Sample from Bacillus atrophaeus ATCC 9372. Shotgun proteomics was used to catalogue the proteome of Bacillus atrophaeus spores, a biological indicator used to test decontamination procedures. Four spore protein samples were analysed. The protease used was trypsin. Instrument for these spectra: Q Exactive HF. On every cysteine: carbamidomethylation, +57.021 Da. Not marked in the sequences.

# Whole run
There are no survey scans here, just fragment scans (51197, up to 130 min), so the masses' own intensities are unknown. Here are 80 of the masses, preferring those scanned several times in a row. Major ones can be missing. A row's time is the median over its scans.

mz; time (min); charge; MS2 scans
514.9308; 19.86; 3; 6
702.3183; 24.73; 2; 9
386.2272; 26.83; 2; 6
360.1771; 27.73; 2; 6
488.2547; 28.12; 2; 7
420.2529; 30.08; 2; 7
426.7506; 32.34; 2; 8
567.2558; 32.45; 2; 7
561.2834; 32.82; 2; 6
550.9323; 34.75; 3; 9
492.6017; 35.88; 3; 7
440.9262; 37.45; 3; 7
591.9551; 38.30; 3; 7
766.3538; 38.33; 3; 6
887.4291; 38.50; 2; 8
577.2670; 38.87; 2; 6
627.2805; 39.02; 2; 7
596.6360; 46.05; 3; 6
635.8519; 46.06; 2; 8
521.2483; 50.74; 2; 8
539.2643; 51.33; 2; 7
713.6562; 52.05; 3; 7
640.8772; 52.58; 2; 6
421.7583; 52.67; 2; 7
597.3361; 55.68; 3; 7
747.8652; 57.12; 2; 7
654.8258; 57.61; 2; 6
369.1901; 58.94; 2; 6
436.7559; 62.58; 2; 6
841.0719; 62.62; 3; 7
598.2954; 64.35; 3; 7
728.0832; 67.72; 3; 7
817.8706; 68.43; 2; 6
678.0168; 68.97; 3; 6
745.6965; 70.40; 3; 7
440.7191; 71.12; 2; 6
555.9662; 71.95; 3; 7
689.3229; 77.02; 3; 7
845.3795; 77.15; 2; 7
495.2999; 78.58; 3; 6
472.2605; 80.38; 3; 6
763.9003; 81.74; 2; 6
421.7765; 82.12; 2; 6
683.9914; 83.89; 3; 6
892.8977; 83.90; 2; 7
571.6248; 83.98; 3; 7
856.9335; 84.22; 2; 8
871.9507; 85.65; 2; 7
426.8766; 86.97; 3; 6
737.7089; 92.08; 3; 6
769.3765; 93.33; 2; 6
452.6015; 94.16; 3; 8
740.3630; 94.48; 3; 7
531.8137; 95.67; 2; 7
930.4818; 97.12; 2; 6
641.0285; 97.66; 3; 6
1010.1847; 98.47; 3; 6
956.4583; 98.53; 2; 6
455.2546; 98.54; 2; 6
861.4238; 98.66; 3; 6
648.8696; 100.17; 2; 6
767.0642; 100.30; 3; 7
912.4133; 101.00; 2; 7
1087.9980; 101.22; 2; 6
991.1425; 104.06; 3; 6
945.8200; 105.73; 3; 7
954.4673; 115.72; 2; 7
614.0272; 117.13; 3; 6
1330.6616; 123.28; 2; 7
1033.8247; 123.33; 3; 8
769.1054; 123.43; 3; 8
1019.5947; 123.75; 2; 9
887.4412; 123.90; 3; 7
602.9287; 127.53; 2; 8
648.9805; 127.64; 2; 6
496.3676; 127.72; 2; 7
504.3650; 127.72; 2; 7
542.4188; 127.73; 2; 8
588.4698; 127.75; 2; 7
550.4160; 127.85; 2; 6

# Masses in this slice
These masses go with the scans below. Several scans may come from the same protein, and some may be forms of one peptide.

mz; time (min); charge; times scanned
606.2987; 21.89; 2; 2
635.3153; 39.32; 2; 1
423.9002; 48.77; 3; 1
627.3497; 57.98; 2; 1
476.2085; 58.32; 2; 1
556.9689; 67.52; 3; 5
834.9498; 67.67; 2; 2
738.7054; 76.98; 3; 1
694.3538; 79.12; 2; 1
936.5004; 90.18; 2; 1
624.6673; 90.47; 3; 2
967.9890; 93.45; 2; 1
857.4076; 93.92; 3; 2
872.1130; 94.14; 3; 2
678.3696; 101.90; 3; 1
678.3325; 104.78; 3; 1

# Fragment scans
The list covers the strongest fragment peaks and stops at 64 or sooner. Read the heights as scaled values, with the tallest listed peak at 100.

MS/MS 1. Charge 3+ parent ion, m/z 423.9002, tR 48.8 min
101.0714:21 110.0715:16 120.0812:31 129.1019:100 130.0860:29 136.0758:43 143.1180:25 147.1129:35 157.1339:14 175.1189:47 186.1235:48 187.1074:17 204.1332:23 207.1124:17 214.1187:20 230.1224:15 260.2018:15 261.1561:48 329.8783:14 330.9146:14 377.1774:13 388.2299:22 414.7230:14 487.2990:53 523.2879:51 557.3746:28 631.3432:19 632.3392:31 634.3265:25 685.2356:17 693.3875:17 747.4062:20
Sequence: M(+15.99)KTSLGLVYGGK (99%)
Labelled peaks: [(147.1129, "y1"), (204.1332, "y2"), (261.1561, "y3"), (523.2879, "y5"), (693.3875, "y7"), (634.3265, "b6"), (747.4062, "b7"), (129.1019, "y1-H2O"), (130.0860, "y1-NH3"), (186.1235, "y2-H2O"), (187.1074, "y2-NH3"), (136.0758, "imm Y")]

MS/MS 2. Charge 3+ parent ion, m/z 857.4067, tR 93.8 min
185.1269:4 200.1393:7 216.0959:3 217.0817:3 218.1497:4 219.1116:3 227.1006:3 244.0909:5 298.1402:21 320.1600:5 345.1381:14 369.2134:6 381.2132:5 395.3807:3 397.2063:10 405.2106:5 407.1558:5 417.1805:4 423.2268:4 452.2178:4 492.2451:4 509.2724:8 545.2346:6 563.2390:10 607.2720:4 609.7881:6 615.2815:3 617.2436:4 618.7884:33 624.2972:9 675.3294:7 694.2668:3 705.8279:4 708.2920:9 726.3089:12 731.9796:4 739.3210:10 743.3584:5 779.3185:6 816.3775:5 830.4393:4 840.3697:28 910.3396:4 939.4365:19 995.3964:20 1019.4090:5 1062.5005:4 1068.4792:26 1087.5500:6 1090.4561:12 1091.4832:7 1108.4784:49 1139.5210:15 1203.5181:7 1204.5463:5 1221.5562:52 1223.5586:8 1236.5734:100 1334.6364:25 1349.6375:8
Sequence: AKYEDGDTDLIIPAEVTDDQYAK (99%)
Labelled peaks: [(218.1497, "y2"), (381.2132, "y3"), (509.2724, "y4"), (624.2972, "y5"), (739.3210, "y6"), (840.3697, "y7"), (939.4365, "y8"), (1068.4792, "y9"), (1139.5210, "y10"), (1236.5734, "y11"), (618.7884, "y11++"), (1349.6375, "y12"), (675.3294, "y12++"), (200.1393, "b2"), (492.2451, "b4"), (607.2720, "b5"), (779.3185, "b7"), (995.3964, "b9"), (1108.4784, "b10"), (1221.5562, "b11"), (1334.6364, "b12"), (609.7881, "y11-H2O++"), (1090.4561, "b10-H2O"), (1204.5463, "b11-NH3"), (743.3584, "b14-NH3++"), (216.0959, "internal DQ-CO"), (217.0817, "internal DT"), (244.0909, "internal DQ"), (298.1402, "internal PAE"), (397.2063, "internal PAEV"), (407.1558, "internal DQY")]

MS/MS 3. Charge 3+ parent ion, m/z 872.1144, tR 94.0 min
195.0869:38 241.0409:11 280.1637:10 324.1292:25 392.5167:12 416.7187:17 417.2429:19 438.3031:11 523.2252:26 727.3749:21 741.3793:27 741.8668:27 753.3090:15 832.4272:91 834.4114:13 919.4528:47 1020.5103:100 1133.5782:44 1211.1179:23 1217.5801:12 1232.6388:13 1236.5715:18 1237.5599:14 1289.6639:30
Sequence: GHEAQTEKPSLFGVITSPGVQFER (90%)
Labelled peaks: [(832.4272, "y7"), (416.7187, "y7++"), (919.4528, "y8"), (1020.5103, "y9"), (1133.5782, "y10"), (1232.6388, "y11"), (1289.6639, "y12"), (195.0869, "b2"), (324.1292, "b3"), (523.2252, "b5"), (753.3090, "b7"), (741.3793, "b14++")]

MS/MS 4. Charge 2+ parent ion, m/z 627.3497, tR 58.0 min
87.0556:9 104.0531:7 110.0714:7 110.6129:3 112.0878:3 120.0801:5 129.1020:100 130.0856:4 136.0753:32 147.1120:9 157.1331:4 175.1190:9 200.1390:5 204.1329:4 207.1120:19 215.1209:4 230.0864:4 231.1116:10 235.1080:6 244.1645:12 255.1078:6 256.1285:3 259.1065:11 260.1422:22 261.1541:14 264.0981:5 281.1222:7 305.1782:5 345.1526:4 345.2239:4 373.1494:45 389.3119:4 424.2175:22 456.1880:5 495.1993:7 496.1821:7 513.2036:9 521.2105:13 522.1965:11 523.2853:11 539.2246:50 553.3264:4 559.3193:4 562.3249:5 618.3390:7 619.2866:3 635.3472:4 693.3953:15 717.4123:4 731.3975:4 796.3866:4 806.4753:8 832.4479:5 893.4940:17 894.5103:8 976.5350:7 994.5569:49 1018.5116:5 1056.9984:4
Compared with scan 1, the neutral mass is about 15.99 Da lighter. The peaks in common include that scan's y1, y2, y3, y5 and y7. Moved by the same mass: that scan's b7 to 731.3975.
Sequence: MKTSLGLVYGGK (99%)
Labelled peaks: [(147.1120, "y1"), (204.1329, "y2"), (261.1541, "y3"), (424.2175, "y4"), (523.2853, "y5"), (693.3953, "y7"), (806.4753, "y8"), (893.4940, "y9"), (994.5569, "y10"), (260.1422, "b2"), (731.3975, "b7"), (129.1020, "y1-H2O"), (130.0856, "y1-NH3"), (104.0531, "imm M"), (136.0753, "imm Y")]

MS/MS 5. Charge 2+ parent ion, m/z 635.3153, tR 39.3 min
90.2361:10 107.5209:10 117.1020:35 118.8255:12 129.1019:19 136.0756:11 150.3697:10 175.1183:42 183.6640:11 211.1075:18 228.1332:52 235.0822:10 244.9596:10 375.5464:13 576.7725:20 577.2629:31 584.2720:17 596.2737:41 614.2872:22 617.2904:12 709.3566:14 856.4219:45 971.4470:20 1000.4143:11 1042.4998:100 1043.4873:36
Sequence: VQADFENYKR (99%)
Labelled peaks: [(175.1183, "y1"), (709.3566, "y5"), (856.4219, "y6"), (971.4470, "y7"), (1042.4998, "y8"), (228.1332, "b2"), (576.7725, "y9-H2O++"), (577.2629, "y9-NH3++"), (211.1075, "b2-NH3"), (136.0756, "imm Y")]

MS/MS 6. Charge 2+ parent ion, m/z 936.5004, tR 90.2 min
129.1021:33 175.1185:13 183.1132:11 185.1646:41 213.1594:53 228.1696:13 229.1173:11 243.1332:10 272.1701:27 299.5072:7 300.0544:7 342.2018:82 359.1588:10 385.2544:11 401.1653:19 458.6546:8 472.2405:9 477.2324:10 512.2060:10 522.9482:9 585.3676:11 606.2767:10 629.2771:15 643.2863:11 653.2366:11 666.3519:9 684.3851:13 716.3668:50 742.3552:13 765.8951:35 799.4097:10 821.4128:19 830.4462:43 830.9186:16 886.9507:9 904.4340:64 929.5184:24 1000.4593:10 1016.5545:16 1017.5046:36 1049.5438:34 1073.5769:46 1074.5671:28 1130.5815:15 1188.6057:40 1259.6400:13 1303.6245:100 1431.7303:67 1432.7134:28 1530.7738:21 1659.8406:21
Sequence: VIEVKDDGSVNMSLLPR (99%)
Labelled peaks: [(175.1185, "y1"), (272.1701, "y2"), (385.2544, "y3"), (585.3676, "y5"), (830.4462, "y7"), (929.5184, "y8"), (1016.5545, "y9"), (1073.5769, "y10"), (1188.6057, "y11"), (1303.6245, "y12"), (1431.7303, "y13"), (716.3668, "y13++"), (1530.7738, "y14"), (765.8951, "y14++"), (1659.8406, "y15"), (886.9507, "y16++"), (213.1594, "b2"), (342.2018, "b3"), (684.3851, "b6"), (799.4097, "b7"), (472.2405, "b9++"), (821.4128, "y15-H2O++"), (185.1646, "a2"), (228.1696, "internal VK"), (229.1173, "internal EV"), (243.1332, "internal IE")]

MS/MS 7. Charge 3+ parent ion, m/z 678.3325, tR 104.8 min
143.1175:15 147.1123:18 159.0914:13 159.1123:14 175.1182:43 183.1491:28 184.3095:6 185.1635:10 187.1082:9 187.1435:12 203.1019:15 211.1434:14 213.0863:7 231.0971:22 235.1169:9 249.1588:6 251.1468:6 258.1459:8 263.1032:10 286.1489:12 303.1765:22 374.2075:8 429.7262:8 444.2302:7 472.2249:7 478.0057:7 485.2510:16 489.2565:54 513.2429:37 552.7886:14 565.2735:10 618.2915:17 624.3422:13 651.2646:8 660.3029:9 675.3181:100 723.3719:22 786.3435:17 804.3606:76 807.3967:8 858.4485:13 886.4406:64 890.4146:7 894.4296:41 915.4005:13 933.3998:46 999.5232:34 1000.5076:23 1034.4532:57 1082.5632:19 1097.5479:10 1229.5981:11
Sequence: FDIHPIYITEEGEWQR (99%)
Labelled peaks: [(175.1182, "y1"), (303.1765, "y2"), (489.2565, "y3"), (618.2915, "y4"), (675.3181, "y5"), (804.3606, "y6"), (933.3998, "y7"), (1034.4532, "y8"), (263.1032, "b2"), (513.2429, "b4"), (723.3719, "b6"), (886.4406, "b7"), (999.5232, "b8"), (286.1489, "y2-NH3"), (472.2249, "y3-NH3"), (786.3435, "y6-H2O"), (915.4005, "y7-H2O"), (1082.5632, "b9-H2O"), (485.2510, "a4"), (858.4485, "a7"), (183.1491, "internal PI-CO"), (203.1019, "internal TE-CO"), (211.1434, "internal PI"), (213.0863, "internal TE-H2O"), (231.0971, "internal TE"), (235.1169, "internal HP"), (251.1468, "internal IH"), (374.2075, "internal PIY"), (159.0914, "imm W")]

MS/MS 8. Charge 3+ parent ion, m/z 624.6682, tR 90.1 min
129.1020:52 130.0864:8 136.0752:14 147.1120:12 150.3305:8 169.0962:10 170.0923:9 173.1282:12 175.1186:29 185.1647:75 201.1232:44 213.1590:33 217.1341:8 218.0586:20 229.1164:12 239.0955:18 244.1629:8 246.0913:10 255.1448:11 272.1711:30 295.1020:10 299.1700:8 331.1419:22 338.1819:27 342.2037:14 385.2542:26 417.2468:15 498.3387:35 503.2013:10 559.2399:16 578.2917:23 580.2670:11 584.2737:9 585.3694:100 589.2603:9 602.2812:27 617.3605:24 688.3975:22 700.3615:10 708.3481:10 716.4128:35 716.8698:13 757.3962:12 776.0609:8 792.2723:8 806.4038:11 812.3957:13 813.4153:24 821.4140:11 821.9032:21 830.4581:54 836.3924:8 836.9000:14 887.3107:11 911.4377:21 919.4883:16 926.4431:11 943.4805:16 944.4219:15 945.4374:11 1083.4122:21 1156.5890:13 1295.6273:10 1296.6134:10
Same neutral mass as scan 6, at another charge and at about the same time. The peaks in common include that scan's b2, b3, y1, y2, y3, y5 and y7.
Sequence: VIEVKDDGSVNMSLLPR (99%)
Labelled peaks: [(175.1186, "y1"), (272.1711, "y2"), (385.2542, "y3"), (498.3387, "y4"), (585.3694, "y5"), (716.4128, "y6"), (830.4581, "y7"), (213.1590, "b2"), (342.2037, "b3"), (943.4805, "b9"), (1156.5890, "b11"), (255.1448, "y2-NH3"), (813.4153, "y7-NH3"), (757.3962, "y14-NH3++"), (821.4140, "y15-H2O++"), (821.9032, "y15-NH3++"), (926.4431, "b9-NH3"), (185.1647, "a2"), (173.1282, "internal SL-CO"), (201.1232, "internal SL"), (229.1164, "internal EV"), (246.0913, "internal NM")]
Apparently also in the isolation window: CGIIDLPYGGGK [z=2] - y1 147.1120, b2 218.0586, b3 331.1419, y6 578.2917, y8 806.4038, y9 919.4883

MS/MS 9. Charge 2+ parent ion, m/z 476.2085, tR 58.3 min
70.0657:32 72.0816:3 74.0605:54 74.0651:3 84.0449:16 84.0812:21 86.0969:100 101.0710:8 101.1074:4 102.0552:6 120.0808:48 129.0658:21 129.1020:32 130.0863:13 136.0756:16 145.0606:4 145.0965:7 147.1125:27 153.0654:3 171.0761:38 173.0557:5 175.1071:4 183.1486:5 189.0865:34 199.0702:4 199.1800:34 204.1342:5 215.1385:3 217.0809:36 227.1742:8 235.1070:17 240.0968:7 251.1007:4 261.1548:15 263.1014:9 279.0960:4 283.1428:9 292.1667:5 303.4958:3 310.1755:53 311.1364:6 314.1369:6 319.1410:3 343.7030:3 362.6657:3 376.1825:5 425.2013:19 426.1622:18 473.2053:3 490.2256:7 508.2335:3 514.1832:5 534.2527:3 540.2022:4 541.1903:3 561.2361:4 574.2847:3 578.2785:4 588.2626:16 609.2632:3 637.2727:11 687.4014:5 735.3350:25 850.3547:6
Sequence: TDFYDYK (99%)
Labelled peaks: [(147.1125, "y1"), (310.1755, "y2"), (425.2013, "y3"), (588.2626, "y4"), (735.3350, "y5"), (850.3547, "y6"), (217.0809, "b2"), (129.1020, "y1-H2O"), (130.0863, "y1-NH3"), (292.1667, "y2-H2O"), (199.0702, "b2-H2O"), (74.0605, "a1"), (189.0865, "a2"), (426.1622, "internal DFY"), (541.1903, "internal DFYD"), (84.0812, "imm K-NH3"), (101.1074, "imm K"), (120.0808, "imm F"), (136.0756, "imm Y")]

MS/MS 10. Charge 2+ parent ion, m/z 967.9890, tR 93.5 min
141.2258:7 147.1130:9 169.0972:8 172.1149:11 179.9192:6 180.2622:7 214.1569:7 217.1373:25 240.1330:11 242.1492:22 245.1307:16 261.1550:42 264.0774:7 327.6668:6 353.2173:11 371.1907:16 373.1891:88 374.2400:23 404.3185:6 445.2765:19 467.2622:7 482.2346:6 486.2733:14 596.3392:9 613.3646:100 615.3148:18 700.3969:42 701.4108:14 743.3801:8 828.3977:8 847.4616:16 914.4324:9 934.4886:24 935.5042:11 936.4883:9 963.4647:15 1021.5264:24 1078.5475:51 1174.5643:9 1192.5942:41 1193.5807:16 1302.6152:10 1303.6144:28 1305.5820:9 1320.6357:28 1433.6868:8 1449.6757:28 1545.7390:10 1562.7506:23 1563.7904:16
Sequence: MLQLEQNGSSFSPAALNK (99%)
Labelled peaks: [(147.1130, "y1"), (261.1550, "y2"), (374.2400, "y3"), (445.2765, "y4"), (613.3646, "y6"), (700.3969, "y7"), (847.4616, "y8"), (934.4886, "y9"), (1021.5264, "y10"), (1078.5475, "y11"), (1192.5942, "y12"), (1320.6357, "y13"), (1449.6757, "y14"), (1562.7506, "y15"), (245.1307, "b2"), (373.1891, "b3"), (486.2733, "b4"), (615.3148, "b5"), (743.3801, "b6"), (914.4324, "b8"), (596.3392, "y6-NH3"), (1174.5643, "y12-H2O"), (1303.6144, "y13-NH3"), (1545.7390, "y15-NH3"), (1305.5820, "b12-NH3"), (217.1373, "a2"), (169.0972, "internal PA"), (240.1330, "internal PAA"), (242.1492, "internal LQ"), (353.2173, "internal PAAL"), (371.1907, "internal QLE"), (467.2622, "internal PAALN")]

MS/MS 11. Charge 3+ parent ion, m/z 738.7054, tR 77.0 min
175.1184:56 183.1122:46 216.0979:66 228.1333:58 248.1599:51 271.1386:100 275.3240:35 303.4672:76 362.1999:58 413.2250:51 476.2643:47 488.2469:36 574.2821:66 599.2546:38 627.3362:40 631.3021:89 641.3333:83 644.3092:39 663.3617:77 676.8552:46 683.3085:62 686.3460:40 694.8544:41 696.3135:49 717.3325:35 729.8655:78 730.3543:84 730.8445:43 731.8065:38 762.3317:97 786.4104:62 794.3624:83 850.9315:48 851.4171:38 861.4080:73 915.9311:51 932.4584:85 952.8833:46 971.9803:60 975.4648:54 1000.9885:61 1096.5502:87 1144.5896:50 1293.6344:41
Sequence: no peptide assigned

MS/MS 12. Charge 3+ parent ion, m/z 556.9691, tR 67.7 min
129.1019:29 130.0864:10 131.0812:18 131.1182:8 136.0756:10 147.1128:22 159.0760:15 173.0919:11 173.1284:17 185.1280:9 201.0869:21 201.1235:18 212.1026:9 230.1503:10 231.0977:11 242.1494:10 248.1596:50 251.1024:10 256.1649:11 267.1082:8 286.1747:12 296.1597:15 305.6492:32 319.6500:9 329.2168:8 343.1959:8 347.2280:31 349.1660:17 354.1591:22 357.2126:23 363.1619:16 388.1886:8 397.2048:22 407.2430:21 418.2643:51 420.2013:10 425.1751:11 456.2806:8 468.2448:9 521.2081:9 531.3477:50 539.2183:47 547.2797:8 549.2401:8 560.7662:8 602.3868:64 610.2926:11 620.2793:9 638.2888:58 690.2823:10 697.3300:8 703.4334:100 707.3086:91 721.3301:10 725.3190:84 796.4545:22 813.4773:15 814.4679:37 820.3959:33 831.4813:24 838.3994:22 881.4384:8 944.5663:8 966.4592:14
Sequence: SAEHNVSLQTALAVTK (99%)
Labelled peaks: [(147.1128, "y1"), (248.1596, "y2"), (347.2280, "y3"), (418.2643, "y4"), (531.3477, "y5"), (602.3868, "y6"), (703.4334, "y7"), (831.4813, "y8"), (944.5663, "y9"), (159.0760, "b2"), (425.1751, "b4"), (539.2183, "b5"), (638.2888, "b6"), (319.6500, "b6++"), (725.3190, "b7"), (363.1619, "b7++"), (838.3994, "b8"), (966.4592, "b9"), (129.1019, "y1-H2O"), (130.0864, "y1-NH3"), (230.1503, "y2-H2O"), (329.2168, "y3-H2O"), (201.1235, "y4-NH3++"), (813.4773, "y8-H2O"), (814.4679, "y8-NH3"), (407.2430, "y8-H2O++"), (521.2081, "b5-H2O"), (620.2793, "b6-H2O"), (707.3086, "b7-H2O"), (354.1591, "b7-H2O++"), (820.3959, "b8-H2O"), (560.7662, "b11-H2O++"), (131.0812, "a2"), (610.2926, "a6"), (173.0919, "internal TA"), (185.1280, "internal AL"), (201.0869, "internal AE"), (242.1494, "internal LQ"), (256.1649, "internal ALA"), (267.1082, "internal EH"), (286.1747, "internal TAL"), (343.1959, "internal LQT"), (357.2126, "internal TALA")]

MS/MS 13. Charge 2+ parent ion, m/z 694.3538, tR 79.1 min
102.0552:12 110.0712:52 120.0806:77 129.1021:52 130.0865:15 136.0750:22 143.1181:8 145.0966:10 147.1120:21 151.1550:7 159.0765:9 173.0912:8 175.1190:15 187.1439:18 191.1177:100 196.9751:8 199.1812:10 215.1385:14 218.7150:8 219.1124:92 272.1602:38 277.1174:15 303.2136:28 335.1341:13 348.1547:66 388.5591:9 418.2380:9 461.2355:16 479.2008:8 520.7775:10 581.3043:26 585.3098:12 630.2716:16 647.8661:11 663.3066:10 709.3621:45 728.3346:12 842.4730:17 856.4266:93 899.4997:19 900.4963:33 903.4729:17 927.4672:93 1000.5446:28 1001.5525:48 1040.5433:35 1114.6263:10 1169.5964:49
Sequence: AFELAFQYDRK (99%)
Labelled peaks: [(147.1120, "y1"), (303.2136, "y2"), (418.2380, "y3"), (581.3043, "y4"), (709.3621, "y5"), (856.4266, "y6"), (927.4672, "y7"), (1040.5433, "y8"), (520.7775, "y8++"), (1169.5964, "y9"), (585.3098, "y9++"), (219.1124, "b2"), (348.1547, "b3"), (461.2355, "b4"), (129.1021, "y1-H2O"), (130.0865, "y1-NH3"), (191.1177, "a2"), (277.1174, "internal FE"), (102.0552, "imm E"), (120.0806, "imm F"), (136.0750, "imm Y")]

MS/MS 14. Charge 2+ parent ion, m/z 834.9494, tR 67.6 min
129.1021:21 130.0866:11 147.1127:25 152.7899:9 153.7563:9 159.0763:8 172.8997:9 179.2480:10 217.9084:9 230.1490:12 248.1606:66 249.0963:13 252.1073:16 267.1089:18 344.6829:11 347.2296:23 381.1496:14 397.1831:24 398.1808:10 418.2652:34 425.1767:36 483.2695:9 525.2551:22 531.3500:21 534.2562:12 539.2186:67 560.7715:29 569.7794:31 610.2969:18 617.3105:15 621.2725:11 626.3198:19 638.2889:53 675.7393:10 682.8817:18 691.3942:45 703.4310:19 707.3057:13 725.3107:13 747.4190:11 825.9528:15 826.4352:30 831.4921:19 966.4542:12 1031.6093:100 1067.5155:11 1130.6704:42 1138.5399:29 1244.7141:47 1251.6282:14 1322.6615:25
Same neutral mass as scan 12, in a different charge state and at about the same time. The peaks in common include that scan's b9, y1, y2, y3, y4, y5, y7 and y8.
Sequence: SAEHNVSLQTALAVTK (99%)
Labelled peaks: [(147.1127, "y1"), (248.1606, "y2"), (347.2296, "y3"), (418.2652, "y4"), (531.3500, "y5"), (703.4310, "y7"), (831.4921, "y8"), (1031.6093, "y10"), (1130.6704, "y11"), (1244.7141, "y12"), (691.3942, "y13++"), (159.0763, "b2"), (425.1767, "b4"), (539.2186, "b5"), (638.2889, "b6"), (725.3107, "b7"), (966.4542, "b9"), (1067.5155, "b10"), (534.2562, "b10++"), (1138.5399, "b11"), (569.7794, "b11++"), (1251.6282, "b12"), (626.3198, "b12++"), (1322.6615, "b13"), (129.1021, "y1-H2O"), (130.0866, "y1-NH3"), (230.1490, "y2-H2O"), (682.8817, "y13-NH3++"), (621.2725, "b6-NH3"), (707.3057, "b7-H2O"), (525.2551, "b10-H2O++"), (560.7715, "b11-H2O++"), (617.3105, "b12-H2O++"), (397.1831, "a4"), (610.2969, "a6"), (825.9528, "prec-H2O++"), (826.4352, "prec-NH3++"), (249.0963, "internal EH-H2O"), (252.1073, "internal HN"), (267.1089, "internal EH"), (381.1496, "internal EHN")]

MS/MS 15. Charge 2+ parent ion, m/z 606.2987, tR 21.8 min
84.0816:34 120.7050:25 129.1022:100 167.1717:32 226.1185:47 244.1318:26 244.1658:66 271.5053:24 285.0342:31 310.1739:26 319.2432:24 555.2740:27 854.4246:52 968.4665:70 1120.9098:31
Sequence: DKNGEISGTYK (90%)
Labelled peaks: [(310.1739, "y2"), (555.2740, "y5"), (854.4246, "y8"), (968.4665, "y9"), (244.1318, "b2"), (129.1022, "y1-H2O"), (226.1185, "b2-H2O"), (84.0816, "imm K-NH3")]

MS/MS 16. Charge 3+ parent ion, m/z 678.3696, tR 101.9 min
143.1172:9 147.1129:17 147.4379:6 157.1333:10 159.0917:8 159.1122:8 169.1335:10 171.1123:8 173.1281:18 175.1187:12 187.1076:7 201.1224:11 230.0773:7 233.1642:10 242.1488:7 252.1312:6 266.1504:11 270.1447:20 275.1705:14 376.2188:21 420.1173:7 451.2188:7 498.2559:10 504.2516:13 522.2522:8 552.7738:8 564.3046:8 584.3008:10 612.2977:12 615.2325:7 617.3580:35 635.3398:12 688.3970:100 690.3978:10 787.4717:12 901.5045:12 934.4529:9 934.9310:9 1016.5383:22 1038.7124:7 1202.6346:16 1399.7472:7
Sequence: ISSLYAPVSVDNVALQTGAK (99%)
Labelled peaks: [(147.1129, "y1"), (275.1705, "y3"), (376.2188, "y4"), (617.3580, "y6"), (688.3970, "y7"), (787.4717, "y8"), (901.5045, "y9"), (1016.5383, "y10"), (1202.6346, "y12"), (201.1224, "b2"), (564.3046, "b5"), (635.3398, "b6"), (270.1447, "b3-H2O"), (173.1281, "a2"), (143.1172, "internal VA-CO"), (159.1122, "internal VS-CO"), (171.1123, "internal VA"), (187.1076, "internal VS"), (230.0773, "internal DN"), (242.1488, "internal LQ"), (451.2188, "internal SSLY"), (498.2559, "internal PVSVD"), (612.2977, "internal PVSVDN")]

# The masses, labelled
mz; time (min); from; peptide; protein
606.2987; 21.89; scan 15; DKNGEISGTYK; Na+ exporter (ABC permease) (A0ABM5LUD2)
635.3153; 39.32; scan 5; VQADFENYKR; grpE
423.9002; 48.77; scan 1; M(+15.99)KTSLGLVYGGK; ddl
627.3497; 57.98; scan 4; MKTSLGLVYGGK; ddl
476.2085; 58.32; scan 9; TDFYDYK; ddl
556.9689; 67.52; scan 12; SAEHNVSLQTALAVTK; ddl
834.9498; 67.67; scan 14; SAEHNVSLQTALAVTK; ddl
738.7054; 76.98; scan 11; unlabelled; -
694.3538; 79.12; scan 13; AFELAFQYDRK; ddl
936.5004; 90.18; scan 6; VIEVKDDGSVNMSLLPR; RNA-binding protein (A0ABM5LUR0)
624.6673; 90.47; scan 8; VIEVKDDGSVNMSLLPR; RNA-binding protein (A0ABM5LUR0)
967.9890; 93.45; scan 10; MLQLEQNGSSFSPAALNK; ddl
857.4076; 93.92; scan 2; AKYEDGDTDLIIPAEVTDDQYAK; ddl
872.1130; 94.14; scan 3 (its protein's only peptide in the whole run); GHEAQTEKPSLFGVITSPGVQFER; Permease (A0ABM5LVQ6) (rests on one peptide)
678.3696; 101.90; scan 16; ISSLYAPVSVDNVALQTGAK; Na+ exporter (ABC permease) (A0ABM5LUD2)
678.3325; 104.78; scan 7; FDIHPIYITEEGEWQR; ddl

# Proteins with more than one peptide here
- Scans 1, 2, 4, 7, 9, 10, 12, 13 and 14: 7 peptides of D-alanine--D-alanine ligase (ddl, A0ABM5M4P5). These scans cover residues 1-28, 35-50, 63-80, 205-215 and 249-278 of its 361 residues.
- Scans 15 and 16: 2 peptides of Na+ exporter (ABC permease) (BATR1942_02575, A0ABM5LUD2). These scans cover residues 111-121 and 157-176 of its 420 residues.